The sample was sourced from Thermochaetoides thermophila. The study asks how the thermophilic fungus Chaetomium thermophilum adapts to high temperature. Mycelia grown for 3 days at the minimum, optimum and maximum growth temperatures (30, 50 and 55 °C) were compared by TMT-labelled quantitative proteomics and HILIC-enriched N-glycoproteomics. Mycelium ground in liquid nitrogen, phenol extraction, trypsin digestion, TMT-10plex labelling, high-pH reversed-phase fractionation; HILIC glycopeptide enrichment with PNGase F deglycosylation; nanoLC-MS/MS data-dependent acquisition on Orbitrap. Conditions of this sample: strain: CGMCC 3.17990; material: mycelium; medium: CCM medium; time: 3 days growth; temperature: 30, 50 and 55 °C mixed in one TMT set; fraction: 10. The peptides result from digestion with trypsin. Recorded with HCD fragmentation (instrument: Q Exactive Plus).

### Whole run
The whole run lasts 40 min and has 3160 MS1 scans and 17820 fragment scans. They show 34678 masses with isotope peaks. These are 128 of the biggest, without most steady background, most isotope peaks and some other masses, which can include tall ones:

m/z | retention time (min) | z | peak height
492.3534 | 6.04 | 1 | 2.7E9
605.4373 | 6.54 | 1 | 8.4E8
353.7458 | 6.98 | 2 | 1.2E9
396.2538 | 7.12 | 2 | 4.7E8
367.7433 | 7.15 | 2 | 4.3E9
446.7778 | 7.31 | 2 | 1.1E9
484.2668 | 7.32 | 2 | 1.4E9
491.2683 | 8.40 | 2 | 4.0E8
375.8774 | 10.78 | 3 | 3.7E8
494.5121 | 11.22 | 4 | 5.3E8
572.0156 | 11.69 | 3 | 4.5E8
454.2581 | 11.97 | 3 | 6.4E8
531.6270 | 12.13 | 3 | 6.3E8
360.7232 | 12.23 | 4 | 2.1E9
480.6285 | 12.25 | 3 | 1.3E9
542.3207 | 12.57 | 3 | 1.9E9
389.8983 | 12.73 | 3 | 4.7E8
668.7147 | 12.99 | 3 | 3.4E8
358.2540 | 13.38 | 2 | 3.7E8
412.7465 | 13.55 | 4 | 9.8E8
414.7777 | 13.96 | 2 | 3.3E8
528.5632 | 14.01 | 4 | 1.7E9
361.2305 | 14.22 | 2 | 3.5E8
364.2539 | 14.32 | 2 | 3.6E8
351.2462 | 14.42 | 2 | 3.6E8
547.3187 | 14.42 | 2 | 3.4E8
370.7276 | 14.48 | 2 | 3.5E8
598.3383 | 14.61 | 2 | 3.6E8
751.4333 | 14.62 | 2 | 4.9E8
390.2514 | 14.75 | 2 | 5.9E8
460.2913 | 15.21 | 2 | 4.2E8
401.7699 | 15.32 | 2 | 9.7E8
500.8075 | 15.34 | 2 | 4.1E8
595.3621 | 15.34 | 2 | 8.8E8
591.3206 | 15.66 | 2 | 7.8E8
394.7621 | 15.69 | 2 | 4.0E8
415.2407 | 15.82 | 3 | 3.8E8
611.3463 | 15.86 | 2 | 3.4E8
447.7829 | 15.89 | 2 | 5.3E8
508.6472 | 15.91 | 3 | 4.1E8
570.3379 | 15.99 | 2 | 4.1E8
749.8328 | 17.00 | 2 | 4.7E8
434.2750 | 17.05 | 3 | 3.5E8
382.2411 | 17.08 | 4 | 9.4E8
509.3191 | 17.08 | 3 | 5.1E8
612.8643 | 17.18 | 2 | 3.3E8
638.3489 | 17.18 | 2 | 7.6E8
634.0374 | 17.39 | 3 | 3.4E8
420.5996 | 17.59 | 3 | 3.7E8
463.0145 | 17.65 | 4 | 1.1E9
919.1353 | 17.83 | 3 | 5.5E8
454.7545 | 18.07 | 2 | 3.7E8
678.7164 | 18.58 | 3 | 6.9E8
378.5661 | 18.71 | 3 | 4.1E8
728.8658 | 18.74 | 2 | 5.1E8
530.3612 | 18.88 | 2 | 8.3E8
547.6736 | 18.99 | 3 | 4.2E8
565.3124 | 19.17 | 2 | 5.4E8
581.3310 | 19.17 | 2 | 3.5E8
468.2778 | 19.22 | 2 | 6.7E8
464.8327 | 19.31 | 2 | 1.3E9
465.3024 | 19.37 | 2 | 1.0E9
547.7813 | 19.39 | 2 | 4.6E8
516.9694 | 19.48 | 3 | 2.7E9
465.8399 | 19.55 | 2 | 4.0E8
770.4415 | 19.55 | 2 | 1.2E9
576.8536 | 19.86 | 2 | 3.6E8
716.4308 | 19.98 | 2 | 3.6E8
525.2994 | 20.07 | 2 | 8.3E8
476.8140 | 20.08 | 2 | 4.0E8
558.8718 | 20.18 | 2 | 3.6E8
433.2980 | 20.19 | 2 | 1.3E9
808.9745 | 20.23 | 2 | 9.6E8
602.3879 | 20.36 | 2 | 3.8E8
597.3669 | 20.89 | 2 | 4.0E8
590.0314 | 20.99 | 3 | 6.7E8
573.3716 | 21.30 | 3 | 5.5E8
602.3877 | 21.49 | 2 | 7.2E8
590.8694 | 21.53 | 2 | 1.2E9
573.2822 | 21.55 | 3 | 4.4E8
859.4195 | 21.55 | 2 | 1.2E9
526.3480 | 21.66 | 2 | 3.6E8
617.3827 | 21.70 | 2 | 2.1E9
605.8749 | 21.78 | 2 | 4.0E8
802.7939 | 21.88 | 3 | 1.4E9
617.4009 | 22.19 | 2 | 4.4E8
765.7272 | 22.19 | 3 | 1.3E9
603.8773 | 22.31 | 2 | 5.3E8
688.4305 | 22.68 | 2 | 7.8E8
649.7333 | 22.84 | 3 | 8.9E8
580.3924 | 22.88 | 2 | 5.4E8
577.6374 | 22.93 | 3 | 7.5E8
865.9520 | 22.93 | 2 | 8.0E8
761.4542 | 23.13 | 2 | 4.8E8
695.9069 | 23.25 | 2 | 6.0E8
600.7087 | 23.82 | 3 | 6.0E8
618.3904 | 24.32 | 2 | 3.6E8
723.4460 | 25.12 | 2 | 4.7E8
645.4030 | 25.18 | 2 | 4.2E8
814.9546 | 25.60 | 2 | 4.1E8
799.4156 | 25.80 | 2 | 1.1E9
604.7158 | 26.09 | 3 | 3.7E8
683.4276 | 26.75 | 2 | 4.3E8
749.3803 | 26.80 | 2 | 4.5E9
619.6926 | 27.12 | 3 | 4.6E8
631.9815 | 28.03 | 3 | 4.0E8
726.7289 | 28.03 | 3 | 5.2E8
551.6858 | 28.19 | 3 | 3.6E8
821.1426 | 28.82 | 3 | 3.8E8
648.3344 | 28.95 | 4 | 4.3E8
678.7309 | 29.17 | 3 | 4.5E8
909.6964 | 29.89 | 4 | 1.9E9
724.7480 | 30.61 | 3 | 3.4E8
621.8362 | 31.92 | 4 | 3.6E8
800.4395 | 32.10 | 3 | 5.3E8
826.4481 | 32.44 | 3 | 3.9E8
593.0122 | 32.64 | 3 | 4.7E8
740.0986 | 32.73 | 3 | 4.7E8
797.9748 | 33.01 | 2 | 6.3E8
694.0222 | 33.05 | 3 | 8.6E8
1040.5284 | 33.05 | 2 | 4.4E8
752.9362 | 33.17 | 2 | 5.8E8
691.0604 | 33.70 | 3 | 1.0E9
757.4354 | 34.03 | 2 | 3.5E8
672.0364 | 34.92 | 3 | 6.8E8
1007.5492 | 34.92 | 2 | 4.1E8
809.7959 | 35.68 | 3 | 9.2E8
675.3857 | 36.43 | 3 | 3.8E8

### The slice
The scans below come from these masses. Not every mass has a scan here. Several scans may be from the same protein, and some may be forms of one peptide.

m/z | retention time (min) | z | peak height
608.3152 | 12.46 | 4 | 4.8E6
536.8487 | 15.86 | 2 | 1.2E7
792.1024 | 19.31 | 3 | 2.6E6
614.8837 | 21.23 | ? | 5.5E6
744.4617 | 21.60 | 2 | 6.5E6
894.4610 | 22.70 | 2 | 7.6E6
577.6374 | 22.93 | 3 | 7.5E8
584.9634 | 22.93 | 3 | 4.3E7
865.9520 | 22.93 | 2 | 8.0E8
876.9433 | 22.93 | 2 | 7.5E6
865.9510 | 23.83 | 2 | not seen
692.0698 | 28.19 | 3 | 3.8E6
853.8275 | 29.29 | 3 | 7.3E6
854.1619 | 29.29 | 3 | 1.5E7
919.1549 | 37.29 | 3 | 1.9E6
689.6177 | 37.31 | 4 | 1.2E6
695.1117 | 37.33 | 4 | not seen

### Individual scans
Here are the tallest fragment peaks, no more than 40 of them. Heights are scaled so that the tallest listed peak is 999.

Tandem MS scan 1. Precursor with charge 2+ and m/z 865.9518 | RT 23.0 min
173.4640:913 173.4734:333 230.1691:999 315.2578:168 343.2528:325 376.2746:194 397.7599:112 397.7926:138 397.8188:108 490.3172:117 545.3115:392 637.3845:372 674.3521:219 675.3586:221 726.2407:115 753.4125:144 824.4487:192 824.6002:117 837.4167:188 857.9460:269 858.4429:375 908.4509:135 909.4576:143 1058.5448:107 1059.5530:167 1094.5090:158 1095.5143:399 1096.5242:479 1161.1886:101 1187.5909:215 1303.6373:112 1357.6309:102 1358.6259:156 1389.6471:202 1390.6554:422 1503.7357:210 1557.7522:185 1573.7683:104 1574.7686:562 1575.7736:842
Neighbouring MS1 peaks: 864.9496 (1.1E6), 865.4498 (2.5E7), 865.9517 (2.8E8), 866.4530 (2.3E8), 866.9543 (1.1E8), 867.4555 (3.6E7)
Candidate: [TMT6plex]-ISDEYAADFNK[TMT6plex] [99%]
Explained peaks:
173.4640 913 ?
173.4734 333 ?
230.1691 999 cleaved tag
315.2578 168 a1
343.2528 325 b1
376.2746 194 y1
397.7599 112 ?
397.7926 138 ?
397.8188 108 ?
490.3172 117 y2
545.3115 392 b3
637.3845 372 y3
674.3521 219 b4
675.3586 221 ?
726.2407 115 ?
753.4125 144 ?
824.4487 192 ?
824.6002 117 ?
837.4167 188 b5
857.9460 269 ?
858.4429 375 ?
908.4509 135 b6
909.4576 143 b6 isotope
1058.5448 107 ?
1059.5530 167 ?
1094.5090 158 b8
1095.5143 399 ?
1096.5242 479 ?
1161.1886 101 ?
1187.5909 215 ?
1303.6373 112 ?
1357.6309 102 ?
1358.6259 156 ?
1389.6471 202 ?
1390.6554 422 ?
1503.7357 210 ?
1557.7522 185 ?
1573.7683 104 ?
1574.7686 562 ?
1575.7736 842 ?

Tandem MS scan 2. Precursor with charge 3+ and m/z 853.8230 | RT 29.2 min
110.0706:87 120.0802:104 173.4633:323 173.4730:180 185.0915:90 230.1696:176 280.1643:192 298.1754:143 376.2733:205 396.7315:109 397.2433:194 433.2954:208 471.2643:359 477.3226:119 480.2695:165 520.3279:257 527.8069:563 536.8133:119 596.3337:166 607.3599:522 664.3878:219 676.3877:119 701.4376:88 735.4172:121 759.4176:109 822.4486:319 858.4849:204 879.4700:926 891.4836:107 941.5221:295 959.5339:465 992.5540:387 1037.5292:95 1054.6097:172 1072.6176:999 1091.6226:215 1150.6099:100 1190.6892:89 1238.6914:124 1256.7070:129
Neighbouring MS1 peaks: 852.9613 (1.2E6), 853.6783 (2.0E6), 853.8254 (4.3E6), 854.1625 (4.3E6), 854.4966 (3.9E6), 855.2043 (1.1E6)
Candidate: [TMT6plex]-VGQGSTVTLPSIVVIGSQSSGK[TMT6plex] [90%]
Explained peaks:
110.0706 87 ?
120.0802 104 ?
173.4633 323 ?
173.4730 180 ?
185.0915 90 int. PS
230.1696 176 cleaved tag
280.1643 192 int. LPS-H2O
298.1754 143 int. LPS
376.2733 205 y1
396.7315 109 ?
397.2433 194 int. PSIV
433.2954 208 y2
471.2643 359 ?
477.3226 119 ?
480.2695 165 ?
520.3279 257 y3
527.8069 563 ?
536.8133 119 ?
596.3337 166 ?
607.3599 522 y4
664.3878 219 ?
676.3877 119 ?
701.4376 88 ?
735.4172 121 y5
759.4176 109 b6
822.4486 319 y6
858.4849 204 b7
879.4700 926 y7
891.4836 107 ?
941.5221 295 b8-H2O
959.5339 465 b8
992.5540 387 y8
1037.5292 95 ?
1054.6097 172 b9-H2O
1072.6176 999 b9
1091.6226 215 y9
1150.6099 100 ?
1190.6892 89 y10
1238.6914 124 b11-H2O
1256.7070 129 b11

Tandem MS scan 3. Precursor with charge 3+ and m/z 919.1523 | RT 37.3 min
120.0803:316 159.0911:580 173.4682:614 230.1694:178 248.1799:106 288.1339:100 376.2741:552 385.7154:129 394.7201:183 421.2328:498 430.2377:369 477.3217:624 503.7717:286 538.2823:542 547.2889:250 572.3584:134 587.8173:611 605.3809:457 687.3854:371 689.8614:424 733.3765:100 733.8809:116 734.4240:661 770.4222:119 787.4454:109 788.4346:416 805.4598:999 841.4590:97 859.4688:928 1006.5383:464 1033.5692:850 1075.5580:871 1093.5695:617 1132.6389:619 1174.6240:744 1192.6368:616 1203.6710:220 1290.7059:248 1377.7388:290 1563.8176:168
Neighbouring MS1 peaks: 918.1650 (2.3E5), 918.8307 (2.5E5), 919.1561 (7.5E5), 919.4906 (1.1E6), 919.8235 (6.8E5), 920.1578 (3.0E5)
Candidate: [TMT6plex]-ATVADTAFSVWSSAVDIAEQTK[TMT6plex] [99%]
Explained peaks:
120.0803 316 Imm-F
159.0911 580 Imm-W
173.4682 614 ?
230.1694 178 cleaved tag
248.1799 106 ?
288.1339 100 ?
376.2741 552 y1
385.7154 129 ?
394.7201 183 y5-NH3^2+
421.2328 498 ?
430.2377 369 ?
477.3217 624 y2
503.7717 286 ?
538.2823 542 ?
547.2889 250 ?
572.3584 134 b4
587.8173 611 ?
605.3809 457 y3
687.3854 371 b5
689.8614 424 ?
733.3765 100 ?
733.8809 116 ?
734.4240 661 y4
770.4222 119 b6-H2O
787.4454 109 y5-H2O
788.4346 416 b6
805.4598 999 y5
841.4590 97 b7-H2O
859.4688 928 b7
1006.5383 464 b8
1033.5692 850 y7
1075.5580 871 b9-H2O
1093.5695 617 b9
1132.6389 619 y8
1174.6240 744 b10-H2O
1192.6368 616 b10
1203.6710 220 y9
1290.7059 248 y10
1377.7388 290 y11
1563.8176 168 y12

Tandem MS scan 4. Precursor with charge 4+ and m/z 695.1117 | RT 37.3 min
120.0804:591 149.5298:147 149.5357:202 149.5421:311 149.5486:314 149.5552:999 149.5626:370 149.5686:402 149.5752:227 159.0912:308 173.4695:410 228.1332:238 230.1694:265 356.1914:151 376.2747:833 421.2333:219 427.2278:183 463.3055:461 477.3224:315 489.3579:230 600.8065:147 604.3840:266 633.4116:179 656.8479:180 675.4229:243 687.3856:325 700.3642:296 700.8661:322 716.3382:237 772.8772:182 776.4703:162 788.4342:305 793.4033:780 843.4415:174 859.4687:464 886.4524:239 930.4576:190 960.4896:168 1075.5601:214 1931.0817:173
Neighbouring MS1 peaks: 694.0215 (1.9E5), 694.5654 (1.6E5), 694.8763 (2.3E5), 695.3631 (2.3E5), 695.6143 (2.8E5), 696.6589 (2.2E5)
Candidate: [TMT6plex]-ATVADTAFSVWSSAVDIAEQTK[TMT6plex] with a sodium ion in place of a proton (+21.982 Da); the site is not settled [40%]
Explained peaks:
120.0804 591 Imm-F
149.5298 147 ?
149.5357 202 ?
149.5421 311 ?
149.5486 314 ?
149.5552 999 ?
149.5626 370 ?
149.5686 402 ?
149.5752 227 ?
159.0912 308 Imm-W
173.4695 410 ?
228.1332 238 ?
230.1694 265 cleaved tag
356.1914 151 ?
376.2747 833 y1
421.2333 219 ?
427.2278 183 ?
463.3055 461 ?
477.3224 315 y2
489.3579 230 ?
600.8065 147 ?
604.3840 266 ?
633.4116 179 ?
656.8479 180 y10^2+
675.4229 243 ?
687.3856 325 b5
700.3642 296 y11^2+
700.8661 322 y11^2+ isotope
716.3382 237 ?
772.8772 182 ?
776.4703 162 ?
788.4342 305 b6
793.4033 780 y12^2+
843.4415 174 ?
859.4687 464 b7
886.4524 239 y14^2+
930.4576 190 ?
960.4896 168 ?
1075.5601 214 b9-H2O
1931.0817 173 ?

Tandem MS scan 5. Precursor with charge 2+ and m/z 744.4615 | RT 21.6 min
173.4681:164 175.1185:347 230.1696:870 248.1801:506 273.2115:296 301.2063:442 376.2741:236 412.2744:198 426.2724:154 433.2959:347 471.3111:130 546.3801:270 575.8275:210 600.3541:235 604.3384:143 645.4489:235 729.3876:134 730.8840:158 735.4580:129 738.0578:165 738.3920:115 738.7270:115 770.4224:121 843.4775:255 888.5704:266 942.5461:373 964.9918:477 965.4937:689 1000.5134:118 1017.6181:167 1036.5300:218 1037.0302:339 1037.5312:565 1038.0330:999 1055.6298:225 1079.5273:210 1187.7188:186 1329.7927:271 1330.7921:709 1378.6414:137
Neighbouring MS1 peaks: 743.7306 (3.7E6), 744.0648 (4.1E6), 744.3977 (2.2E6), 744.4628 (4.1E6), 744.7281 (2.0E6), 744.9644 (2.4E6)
Candidate: [TMT6plex]-AGLEGSVVIGK[TMT6plex] [99%]
Explained peaks:
173.4681 164 ?
175.1185 347 ?
230.1696 870 cleaved tag
248.1801 506 ?
273.2115 296 a1
301.2063 442 b1
376.2741 236 y1
412.2744 198 ?
426.2724 154 ?
433.2959 347 y2
471.3111 130 b3
546.3801 270 y3
575.8275 210 ?
600.3541 235 b4
604.3384 143 ?
645.4489 235 y4
729.3876 134 ?
730.8840 158 ?
735.4580 129 parent-H2O^2+
738.0578 165 ?
738.3920 115 ?
738.7270 115 ?
770.4224 121 ?
843.4775 255 b7
888.5704 266 y7
942.5461 373 b8
964.9918 477 ?
965.4937 689 ?
1000.5134 118 ?
1017.6181 167 y8
1036.5300 218 ?
1037.0302 339 ?
1037.5312 565 ?
1038.0330 999 ?
1055.6298 225 b9
1079.5273 210 ?
1187.7188 186 y10
1329.7927 271 ?
1330.7921 709 ?
1378.6414 137 ?

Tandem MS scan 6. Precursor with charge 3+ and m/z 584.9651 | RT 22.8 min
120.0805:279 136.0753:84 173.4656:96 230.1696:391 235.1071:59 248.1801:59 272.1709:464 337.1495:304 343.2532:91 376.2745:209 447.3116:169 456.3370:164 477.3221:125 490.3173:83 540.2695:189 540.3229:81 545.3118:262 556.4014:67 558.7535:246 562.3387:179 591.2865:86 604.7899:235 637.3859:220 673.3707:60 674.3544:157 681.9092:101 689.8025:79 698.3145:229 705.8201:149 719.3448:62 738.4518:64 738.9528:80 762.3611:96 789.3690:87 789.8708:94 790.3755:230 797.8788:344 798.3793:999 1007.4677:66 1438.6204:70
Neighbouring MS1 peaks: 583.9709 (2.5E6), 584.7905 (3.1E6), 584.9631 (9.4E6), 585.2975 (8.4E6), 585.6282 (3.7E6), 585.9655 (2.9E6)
Against scan 1, this peptide measures about 21.98 Da heavier. Recurring here: that scan's b1, b3, b4, y1, y2 and y3.
Candidate: [TMT6plex]-ISDEYAADFNK[TMT6plex] and a sodium ion in place of a proton (+21.982 Da), position not fixed by the fragments [90%]
Explained peaks:
120.0805 279 Imm-F
136.0753 84 Imm-Y
173.4656 96 ?
230.1696 391 cleaved tag
235.1071 59 ?
248.1801 59 ?
272.1709 464 ?
337.1495 304 ?
343.2532 91 b1
376.2745 209 y1
447.3116 169 ?
456.3370 164 ?
477.3221 125 ?
490.3173 83 y2
540.2695 189 y7^2+
540.3229 81 ?
545.3118 262 b3
556.4014 67 ?
558.7535 246 ?
562.3387 179 ?
591.2865 86 ?
604.7899 235 y8^2+
637.3859 220 y3
673.3707 60 ?
674.3544 157 b4
681.9092 101 ?
689.8025 79 ?
698.3145 229 ?
705.8201 149 y10^2+
719.3448 62 ?
738.4518 64 ?
738.9528 80 ?
762.3611 96 ?
789.3690 87 ?
789.8708 94 ?
790.3755 230 ?
797.8788 344 ?
798.3793 999 ?
1007.4677 66 ?
1438.6204 70 ?

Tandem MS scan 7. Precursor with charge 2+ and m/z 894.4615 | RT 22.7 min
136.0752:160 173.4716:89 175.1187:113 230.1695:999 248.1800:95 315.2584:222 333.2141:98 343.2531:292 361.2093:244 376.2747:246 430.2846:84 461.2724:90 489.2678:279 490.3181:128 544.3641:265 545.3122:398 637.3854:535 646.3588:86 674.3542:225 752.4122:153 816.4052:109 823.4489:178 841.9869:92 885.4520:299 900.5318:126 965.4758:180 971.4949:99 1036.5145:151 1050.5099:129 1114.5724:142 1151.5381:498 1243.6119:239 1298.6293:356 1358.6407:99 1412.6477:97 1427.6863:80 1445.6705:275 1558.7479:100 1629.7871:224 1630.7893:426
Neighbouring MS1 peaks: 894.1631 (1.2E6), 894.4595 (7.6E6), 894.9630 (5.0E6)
Candidate: not identified

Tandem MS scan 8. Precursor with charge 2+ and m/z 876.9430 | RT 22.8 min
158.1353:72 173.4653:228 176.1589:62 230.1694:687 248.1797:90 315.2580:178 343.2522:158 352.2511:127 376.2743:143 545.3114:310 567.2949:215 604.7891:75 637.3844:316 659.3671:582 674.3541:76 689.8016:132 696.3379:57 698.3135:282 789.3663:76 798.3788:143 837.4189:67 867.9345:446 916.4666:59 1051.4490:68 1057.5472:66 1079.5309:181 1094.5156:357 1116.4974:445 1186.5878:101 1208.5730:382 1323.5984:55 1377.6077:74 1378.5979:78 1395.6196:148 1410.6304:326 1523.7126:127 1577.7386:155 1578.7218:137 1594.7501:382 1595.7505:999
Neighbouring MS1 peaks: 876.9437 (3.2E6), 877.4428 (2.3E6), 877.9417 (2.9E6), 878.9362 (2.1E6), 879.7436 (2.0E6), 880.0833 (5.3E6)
Same neutral mass as scan 6, at another charge and at about the same time. Shared peaks include that scan's b1, b3, b4, y1, y3 and y8^2+.
Candidate: [TMT6plex]-ISDEYAADFNK[TMT6plex] with a sodium ion in place of a proton (+21.982 Da) (unlocalised) [90%]
Explained peaks:
158.1353 72 ?
173.4653 228 ?
176.1589 62 ?
230.1694 687 cleaved tag
248.1797 90 ?
315.2580 178 a1
343.2522 158 b1
352.2511 127 ?
376.2743 143 y1
545.3114 310 b3
567.2949 215 ?
604.7891 75 y8^2+
637.3844 316 y3
659.3671 582 ?
674.3541 76 b4
689.8016 132 ?
696.3379 57 ?
698.3135 282 ?
789.3663 76 ?
798.3788 143 ?
837.4189 67 b5
867.9345 446 parent-H2O^2+
916.4666 59 y6
1051.4490 68 ?
1057.5472 66 ?
1079.5309 181 y7
1094.5156 357 ?
1116.4974 445 b8
1186.5878 101 ?
1208.5730 382 y8
1323.5984 55 y9
1377.6077 74 b10
1378.5979 78 ?
1395.6196 148 ?
1410.6304 326 y10
1523.7126 127 ?
1577.7386 155 ?
1578.7218 137 ?
1594.7501 382 ?
1595.7505 999 ?

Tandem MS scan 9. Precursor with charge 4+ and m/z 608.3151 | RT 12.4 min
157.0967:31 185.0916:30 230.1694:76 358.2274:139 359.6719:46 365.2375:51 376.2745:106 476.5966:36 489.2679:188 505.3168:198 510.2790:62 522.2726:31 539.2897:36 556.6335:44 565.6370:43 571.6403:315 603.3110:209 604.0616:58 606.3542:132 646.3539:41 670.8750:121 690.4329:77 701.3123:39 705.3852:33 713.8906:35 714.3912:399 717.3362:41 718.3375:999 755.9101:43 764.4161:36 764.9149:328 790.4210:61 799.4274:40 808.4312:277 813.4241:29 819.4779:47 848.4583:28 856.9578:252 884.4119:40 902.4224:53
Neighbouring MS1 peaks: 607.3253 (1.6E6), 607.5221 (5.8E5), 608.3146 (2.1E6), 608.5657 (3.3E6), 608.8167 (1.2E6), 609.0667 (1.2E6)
Candidate: [TMT6plex]-GAMNDPSTSEYE[Carbamidomethyl]K[TMT6plex]EK[TMT6plex] [65%]; alternatively [TMT6plex]-GAMNDPSTSE[Carbamidomethyl]YEK[TMT6plex]EK[TMT6plex] [5%]
Positional isomers that this scan does not fully resolve.
Explained peaks (top candidate):
157.0967 31 int. PS-CO
185.0916 30 int. PS
230.1694 76 cleaved tag
358.2274 139 b2
359.6719 46 ?
365.2375 51 ?
376.2745 106 y1
476.5966 36 y7^3+
489.2679 188 b3
505.3168 198 y2
510.2790 62 y8^3+
522.2726 31 ?
539.2897 36 y9^3+
556.6335 44 ?
565.6370 43 ?
571.6403 315 y10^3+
603.3110 209 b4
604.0616 58 parent-NH3^4+
606.3542 132 y5^2+
646.3539 41 ?
670.8750 121 y6^2+
690.4329 77 ?
701.3123 39 b5-NH3
705.3852 33 y7-H2O^2+
713.8906 35 ?
714.3912 399 y7^2+
717.3362 41 ?
718.3375 999 b5
755.9101 43 y8-H2O^2+
764.4161 36 ?
764.9149 328 y8^2+
790.4210 61 ?
799.4274 40 y9-H2O^2+
808.4312 277 y9^2+
813.4241 29 ?
819.4779 47 ?
848.4583 28 ?
856.9578 252 y10^2+
884.4119 40 b7-H2O
902.4224 53 b7

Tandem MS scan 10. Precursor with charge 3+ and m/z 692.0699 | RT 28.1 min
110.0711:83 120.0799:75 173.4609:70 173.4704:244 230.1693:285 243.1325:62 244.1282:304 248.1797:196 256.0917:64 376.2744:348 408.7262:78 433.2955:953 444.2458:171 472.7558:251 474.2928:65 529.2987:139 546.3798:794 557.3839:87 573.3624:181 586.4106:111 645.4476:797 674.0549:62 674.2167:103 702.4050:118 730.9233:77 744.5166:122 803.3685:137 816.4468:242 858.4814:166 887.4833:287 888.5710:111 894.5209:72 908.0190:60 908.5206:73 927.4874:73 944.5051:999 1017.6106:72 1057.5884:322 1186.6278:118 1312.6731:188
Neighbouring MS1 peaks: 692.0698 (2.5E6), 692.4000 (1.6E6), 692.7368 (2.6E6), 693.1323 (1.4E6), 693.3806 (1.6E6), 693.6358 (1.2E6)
Compared with scan 5, the neutral mass is about 586.28 Da heavier. The peaks in common include scan 5's y1, y2, y3, y4, y7 and y8. Moved by the same mass: scan 5's b1 to 887.48 (b6 here), b3 to 1057.59 (b8 here), b4 to 1186.63 (b9 here).
Candidate: [TMT6plex]-MIVENAGLEGSVVIGK[TMT6plex] [99%]
Explained peaks:
110.0711 83 ?
120.0799 75 ?
173.4609 70 ?
173.4704 244 ?
230.1693 285 cleaved tag
243.1325 62 int. LE
244.1282 304 int. GSV
248.1797 196 ?
256.0917 64 ?
376.2744 348 y1
408.7262 78 ?
433.2955 953 y2
444.2458 171 ?
472.7558 251 ?
474.2928 65 b2
529.2987 139 ?
546.3798 794 y3
557.3839 87 ?
573.3624 181 b3
586.4106 111 ?
645.4476 797 y4
674.0549 62 ?
674.2167 103 ?
702.4050 118 b4
730.9233 77 ?
744.5166 122 y5
803.3685 137 ?
816.4468 242 b5
858.4814 166 ?
887.4833 287 b6
888.5710 111 y7
894.5209 72 ?
908.0190 60 ?
908.5206 73 ?
927.4874 73 ?
944.5051 999 b7
1017.6106 72 y8
1057.5884 322 b8
1186.6278 118 b9
1312.6731 188 b11-H2O

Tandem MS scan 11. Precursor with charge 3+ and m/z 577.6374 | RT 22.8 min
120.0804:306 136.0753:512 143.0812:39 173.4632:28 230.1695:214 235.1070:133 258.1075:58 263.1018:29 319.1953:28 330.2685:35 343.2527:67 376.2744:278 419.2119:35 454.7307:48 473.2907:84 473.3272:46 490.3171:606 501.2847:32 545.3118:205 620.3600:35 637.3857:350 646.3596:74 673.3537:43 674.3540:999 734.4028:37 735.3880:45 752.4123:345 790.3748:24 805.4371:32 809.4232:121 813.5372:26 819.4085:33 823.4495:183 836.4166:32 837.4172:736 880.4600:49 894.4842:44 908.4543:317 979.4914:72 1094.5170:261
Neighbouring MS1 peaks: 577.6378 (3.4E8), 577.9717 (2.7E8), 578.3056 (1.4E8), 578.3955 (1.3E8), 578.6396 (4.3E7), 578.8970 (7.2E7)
The same neutral mass as scan 1, at another charge and at about the same time. The peaks in common include scan 1's b3, b4, b5, b6, b8, y1, y2 and y3.
Candidate: [TMT6plex]-ISDEYAADFNK[TMT6plex] [99%]
Explained peaks:
120.0804 306 Imm-F
136.0753 512 Imm-Y
143.0812 39 int. AA
173.4632 28 ?
230.1695 214 cleaved tag
235.1070 133 int. YA
258.1075 58 int. AAD
263.1018 29 int. DF
319.1953 28 y3^2+
330.2685 35 ?
343.2527 67 b1
376.2744 278 y1
419.2119 35 ?
454.7307 48 ?
473.2907 84 y2-NH3
473.3272 46 ?
490.3171 606 y2
501.2847 32 ?
545.3118 205 b3
620.3600 35 y3-NH3
637.3857 350 y3
646.3596 74 a4
673.3537 43 ?
674.3540 999 b4
734.4028 37 y4-H2O
735.3880 45 y4-NH3
752.4123 345 y4
790.3748 24 ?
805.4371 32 y5-H2O
809.4232 121 a5
813.5372 26 ?
819.4085 33 b5-H2O
823.4495 183 y5
836.4166 32 ?
837.4172 736 b5
880.4600 49 a6
894.4842 44 y6
908.4543 317 b6
979.4914 72 b7
1094.5170 261 b8

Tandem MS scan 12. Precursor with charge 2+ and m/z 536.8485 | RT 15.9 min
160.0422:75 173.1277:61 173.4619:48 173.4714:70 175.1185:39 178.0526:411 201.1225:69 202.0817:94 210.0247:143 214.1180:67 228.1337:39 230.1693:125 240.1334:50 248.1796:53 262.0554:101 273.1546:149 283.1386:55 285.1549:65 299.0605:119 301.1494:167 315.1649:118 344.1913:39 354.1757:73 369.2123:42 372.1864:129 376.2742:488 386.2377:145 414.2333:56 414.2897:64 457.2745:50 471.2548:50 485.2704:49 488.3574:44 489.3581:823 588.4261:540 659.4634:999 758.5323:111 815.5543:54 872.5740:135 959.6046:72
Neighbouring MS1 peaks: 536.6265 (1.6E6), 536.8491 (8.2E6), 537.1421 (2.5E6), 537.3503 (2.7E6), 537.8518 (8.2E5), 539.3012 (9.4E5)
Candidate: LSGGVAVIK[TMT6plex] [99%]
Explained peaks:
160.0422 75 ?
173.1277 61 a2
173.4619 48 ?
173.4714 70 ?
175.1185 39 ?
178.0526 411 ?
201.1225 69 b2
202.0817 94 int. SGG
210.0247 143 ?
214.1180 67 int. GGV
228.1337 39 int. GVA
230.1693 125 cleaved tag
240.1334 50 b3-H2O
248.1796 53 ?
262.0554 101 ?
273.1546 149 ?
283.1386 55 ?
285.1549 65 int. GGVA
299.0605 119 ?
301.1494 167 int. SGGV
315.1649 118 b4
344.1913 39 ?
354.1757 73 ?
369.2123 42 ?
372.1864 129 ?
376.2742 488 y1
386.2377 145 a5
414.2333 56 b5
414.2897 64 ?
457.2745 50 a6
471.2548 50 ?
485.2704 49 b6
488.3574 44 ?
489.3581 823 y2
588.4261 540 y3
659.4634 999 y4
758.5323 111 y5
815.5543 54 y6
872.5740 135 y7
959.6046 72 y8

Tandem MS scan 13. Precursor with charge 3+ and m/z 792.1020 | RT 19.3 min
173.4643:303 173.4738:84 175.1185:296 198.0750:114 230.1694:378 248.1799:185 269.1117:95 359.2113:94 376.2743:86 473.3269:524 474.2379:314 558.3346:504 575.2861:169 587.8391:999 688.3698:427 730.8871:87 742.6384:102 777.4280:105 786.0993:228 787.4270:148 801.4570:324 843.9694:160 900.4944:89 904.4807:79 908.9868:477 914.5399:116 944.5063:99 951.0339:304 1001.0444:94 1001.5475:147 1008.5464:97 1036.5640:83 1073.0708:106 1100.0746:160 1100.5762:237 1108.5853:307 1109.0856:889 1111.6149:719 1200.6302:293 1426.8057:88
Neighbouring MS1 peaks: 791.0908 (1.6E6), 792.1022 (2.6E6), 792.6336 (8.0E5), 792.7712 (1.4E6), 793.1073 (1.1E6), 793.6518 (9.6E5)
Candidate: [TMT6plex]-EDTIILNGDGSK[TMT6plex]DAIAQR [99%]
Explained peaks:
173.4643 303 ?
173.4738 84 ?
175.1185 296 y1
198.0750 114 ?
230.1694 378 cleaved tag
248.1799 185 ?
269.1117 95 ?
359.2113 94 b1
376.2743 86 ?
473.3269 524 ?
474.2379 314 b2
558.3346 504 y5
575.2861 169 b3
587.8391 999 y9^2+
688.3698 427 b4
730.8871 87 y12^2+
742.6384 102 ?
777.4280 105 ?
786.0993 228 parent-H2O^3+
787.4270 148 y13^2+
801.4570 324 b5
843.9694 160 y14^2+
900.4944 89 ?
904.4807 79 ?
908.9868 477 b13^2+
914.5399 116 b6
944.5063 99 b14^2+
951.0339 304 y16^2+
1001.0444 94 b15^2+
1001.5475 147 b15^2+ isotope
1008.5464 97 y17^2+
1036.5640 83 b16^2+
1073.0708 106 ?
1100.0746 160 ?
1100.5762 237 ?
1108.5853 307 ?
1109.0856 889 ?
1111.6149 719 ?
1200.6302 293 b9
1426.8057 88 ?

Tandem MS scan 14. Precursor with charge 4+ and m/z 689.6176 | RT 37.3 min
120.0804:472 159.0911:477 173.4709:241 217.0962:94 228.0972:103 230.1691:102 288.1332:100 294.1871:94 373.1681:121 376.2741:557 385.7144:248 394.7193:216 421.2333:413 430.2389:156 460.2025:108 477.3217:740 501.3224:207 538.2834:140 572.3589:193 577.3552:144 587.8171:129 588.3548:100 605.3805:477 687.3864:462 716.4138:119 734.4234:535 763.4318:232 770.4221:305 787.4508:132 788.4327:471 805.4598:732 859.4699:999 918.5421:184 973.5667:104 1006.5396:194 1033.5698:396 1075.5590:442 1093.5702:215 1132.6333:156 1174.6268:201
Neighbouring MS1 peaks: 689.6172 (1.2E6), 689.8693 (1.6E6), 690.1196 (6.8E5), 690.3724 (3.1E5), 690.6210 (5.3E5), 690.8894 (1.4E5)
Same neutral mass as scan 3, at another charge and at about the same time. Shared peaks include scan 3's b9, y1, y2, y3, y4, y5, y7 and y8.
Candidate: [TMT6plex]-ATVADTAFSVWSSAVDIAEQTK[TMT6plex] [99%]
Explained peaks:
120.0804 472 Imm-F
159.0911 477 Imm-W
173.4709 241 ?
217.0962 94 ?
228.0972 103 ?
230.1691 102 cleaved tag
288.1332 100 ?
294.1871 94 y3-H2O^2+
373.1681 121 int. SAVD
376.2741 557 y1
385.7144 248 ?
394.7193 216 y5-NH3^2+
421.2333 413 ?
430.2389 156 ?
460.2025 108 ?
477.3217 740 y2
501.3224 207 b3
538.2834 140 ?
572.3589 193 b4
577.3552 144 ?
587.8171 129 ?
588.3548 100 y3-NH3
605.3805 477 y3
687.3864 462 b5
716.4138 119 y4-H2O
734.4234 535 y4
763.4318 232 ?
770.4221 305 b6-H2O
787.4508 132 y5-H2O
788.4327 471 b6
805.4598 732 y5
859.4699 999 b7
918.5421 184 y6
973.5667 104 ?
1006.5396 194 b8
1033.5698 396 y7
1075.5590 442 b9-H2O
1093.5702 215 b9
1132.6333 156 y8
1174.6268 201 b10-H2O

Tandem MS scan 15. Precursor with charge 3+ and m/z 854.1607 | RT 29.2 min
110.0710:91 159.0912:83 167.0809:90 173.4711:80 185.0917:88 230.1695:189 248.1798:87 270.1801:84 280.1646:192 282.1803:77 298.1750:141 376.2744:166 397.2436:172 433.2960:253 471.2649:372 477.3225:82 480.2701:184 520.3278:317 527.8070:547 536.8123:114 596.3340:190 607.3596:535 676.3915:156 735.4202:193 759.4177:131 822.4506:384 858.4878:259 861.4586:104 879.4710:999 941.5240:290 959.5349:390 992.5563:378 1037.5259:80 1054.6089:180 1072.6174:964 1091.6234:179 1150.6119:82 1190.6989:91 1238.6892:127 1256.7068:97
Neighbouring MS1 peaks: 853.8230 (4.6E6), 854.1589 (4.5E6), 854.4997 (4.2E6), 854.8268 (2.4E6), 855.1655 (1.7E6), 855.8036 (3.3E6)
Candidate: [TMT6plex]-VGQGSTVTLPSIVVIGSQSSGK[TMT6plex] picked at isotope +1 [99%]
Explained peaks:
110.0710 91 ?
159.0912 83 ?
167.0809 90 int. PS-H2O
173.4711 80 ?
185.0917 88 int. PS
230.1695 189 cleaved tag
248.1798 87 ?
270.1801 84 int. VIG
280.1646 192 int. LPS-H2O
282.1803 77 ?
298.1750 141 int. LPS
376.2744 166 y1
397.2436 172 int. PSIV
433.2960 253 y2
471.2649 372 ?
477.3225 82 ?
480.2701 184 ?
520.3278 317 y3
527.8070 547 ?
536.8123 114 ?
596.3340 190 ?
607.3596 535 y4
676.3915 156 ?
735.4202 193 y5
759.4177 131 b6
822.4506 384 y6
858.4878 259 b7
861.4586 104 y7-H2O
879.4710 999 y7
941.5240 290 b8-H2O
959.5349 390 b8
992.5563 378 y8
1037.5259 80 ?
1054.6089 180 b9-H2O
1072.6174 964 b9
1091.6234 179 y9
1150.6119 82 ?
1190.6989 91 y10
1238.6892 127 b11-H2O
1256.7068 97 b11

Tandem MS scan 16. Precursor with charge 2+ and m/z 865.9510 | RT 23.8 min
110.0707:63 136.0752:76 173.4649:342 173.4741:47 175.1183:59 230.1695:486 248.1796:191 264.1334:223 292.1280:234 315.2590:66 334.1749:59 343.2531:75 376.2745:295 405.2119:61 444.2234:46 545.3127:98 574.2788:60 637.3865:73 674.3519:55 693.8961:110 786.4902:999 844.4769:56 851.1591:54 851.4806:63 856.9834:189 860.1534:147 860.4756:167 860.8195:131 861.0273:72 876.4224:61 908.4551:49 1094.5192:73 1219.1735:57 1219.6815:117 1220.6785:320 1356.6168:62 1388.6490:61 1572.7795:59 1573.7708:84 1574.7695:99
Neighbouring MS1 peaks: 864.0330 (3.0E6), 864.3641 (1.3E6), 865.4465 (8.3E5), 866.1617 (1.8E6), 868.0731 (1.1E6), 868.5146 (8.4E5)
The same precursor as scan 1. The peaks in common include that scan's b1, b3, b4, b6, b8, y1 and y3.
Candidate: [TMT6plex]-ISDEYAADFNK[TMT6plex] [99%]
Explained peaks:
110.0707 63 ?
136.0752 76 Imm-Y
173.4649 342 ?
173.4741 47 ?
175.1183 59 ?
230.1695 486 cleaved tag
248.1796 191 ?
264.1334 223 ?
292.1280 234 ?
315.2590 66 a1
334.1749 59 ?
343.2531 75 b1
376.2745 295 y1
405.2119 61 ?
444.2234 46 ?
545.3127 98 b3
574.2788 60 ?
637.3865 73 y3
674.3519 55 b4
693.8961 110 ?
786.4902 999 ?
844.4769 56 ?
851.1591 54 ?
851.4806 63 ?
856.9834 189 ?
860.1534 147 ?
860.4756 167 ?
860.8195 131 ?
861.0273 72 ?
876.4224 61 ?
908.4551 49 b6
1094.5192 73 b8
1219.1735 57 ?
1219.6815 117 ?
1220.6785 320 ?
1356.6168 62 ?
1388.6490 61 y10
1572.7795 59 ?
1573.7708 84 ?
1574.7695 99 ?

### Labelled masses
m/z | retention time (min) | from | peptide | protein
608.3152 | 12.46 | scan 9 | [TMT6plex]-GAMNDPSTSEYE[Carbamidomethyl]K[TMT6plex]EK[TMT6plex] (uncertain) | Mitochondrial heat shock protein 60-like protein (G0RYB3), if the peptide is right
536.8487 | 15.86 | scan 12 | LSGGVAVIK[TMT6plex] | Mitochondrial heat shock protein 60-like protein (G0RYB3)
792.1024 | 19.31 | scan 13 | [TMT6plex]-EDTIILNGDGSK[TMT6plex]DAIAQR | Mitochondrial heat shock protein 60-like protein (G0RYB3)
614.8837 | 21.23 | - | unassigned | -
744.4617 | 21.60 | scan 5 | [TMT6plex]-AGLEGSVVIGK[TMT6plex] | Mitochondrial heat shock protein 60-like protein (G0RYB3)
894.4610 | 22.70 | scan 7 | unassigned | -
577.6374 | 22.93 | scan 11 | [TMT6plex]-ISDEYAADFNK[TMT6plex] | Mitochondrial heat shock protein 60-like protein (G0RYB3)
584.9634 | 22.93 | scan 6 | [TMT6plex]-ISDEYAADFNK[TMT6plex] with a sodium ion in place of a proton (+21.982 Da); the site is not settled | Mitochondrial heat shock protein 60-like protein (G0RYB3)
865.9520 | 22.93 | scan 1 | [TMT6plex]-ISDEYAADFNK[TMT6plex] | Mitochondrial heat shock protein 60-like protein (G0RYB3)
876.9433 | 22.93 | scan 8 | [TMT6plex]-ISDEYAADFNK[TMT6plex] with a sodium ion in place of a proton (+21.982 Da) (unlocalised) | Mitochondrial heat shock protein 60-like protein (G0RYB3)
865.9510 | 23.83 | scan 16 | [TMT6plex]-ISDEYAADFNK[TMT6plex] | Mitochondrial heat shock protein 60-like protein (G0RYB3)
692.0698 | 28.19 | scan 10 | [TMT6plex]-MIVENAGLEGSVVIGK[TMT6plex] | Mitochondrial heat shock protein 60-like protein (G0RYB3)
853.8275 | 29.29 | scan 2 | [TMT6plex]-VGQGSTVTLPSIVVIGSQSSGK[TMT6plex] | MGM1
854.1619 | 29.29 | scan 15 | [TMT6plex]-VGQGSTVTLPSIVVIGSQSSGK[TMT6plex] picked at isotope +1 | MGM1
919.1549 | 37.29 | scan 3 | [TMT6plex]-ATVADTAFSVWSSAVDIAEQTK[TMT6plex] | MGM1
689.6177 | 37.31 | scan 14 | [TMT6plex]-ATVADTAFSVWSSAVDIAEQTK[TMT6plex] | MGM1
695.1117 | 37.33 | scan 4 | [TMT6plex]-ATVADTAFSVWSSAVDIAEQTK[TMT6plex] + a sodium ion in place of a proton (+21.982 Da) (site open) (only a guess) | MGM1, if the peptide is right

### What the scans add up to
- Scans 1, 5, 6, 8, 10, 11, 12, 13 and 16: 5 peptides of Mitochondrial heat shock protein 60-like protein (CTHT_0006080, G0RYB3, Chaetomium thermophilum). These scans cover residues 354-371, 399-407 and 481-507 of its 575 residues. Scan 9 may belong here too.
- Scans 2, 3, 14 and 15: 2 peptides of Dynamin-like GTPase MGM1, mitochondrial (MGM1, G0SGC7, Chaetomium thermophilum). These scans cover residues 123-144 and 244-265 of its 939 residues. Scan 4 may belong here too.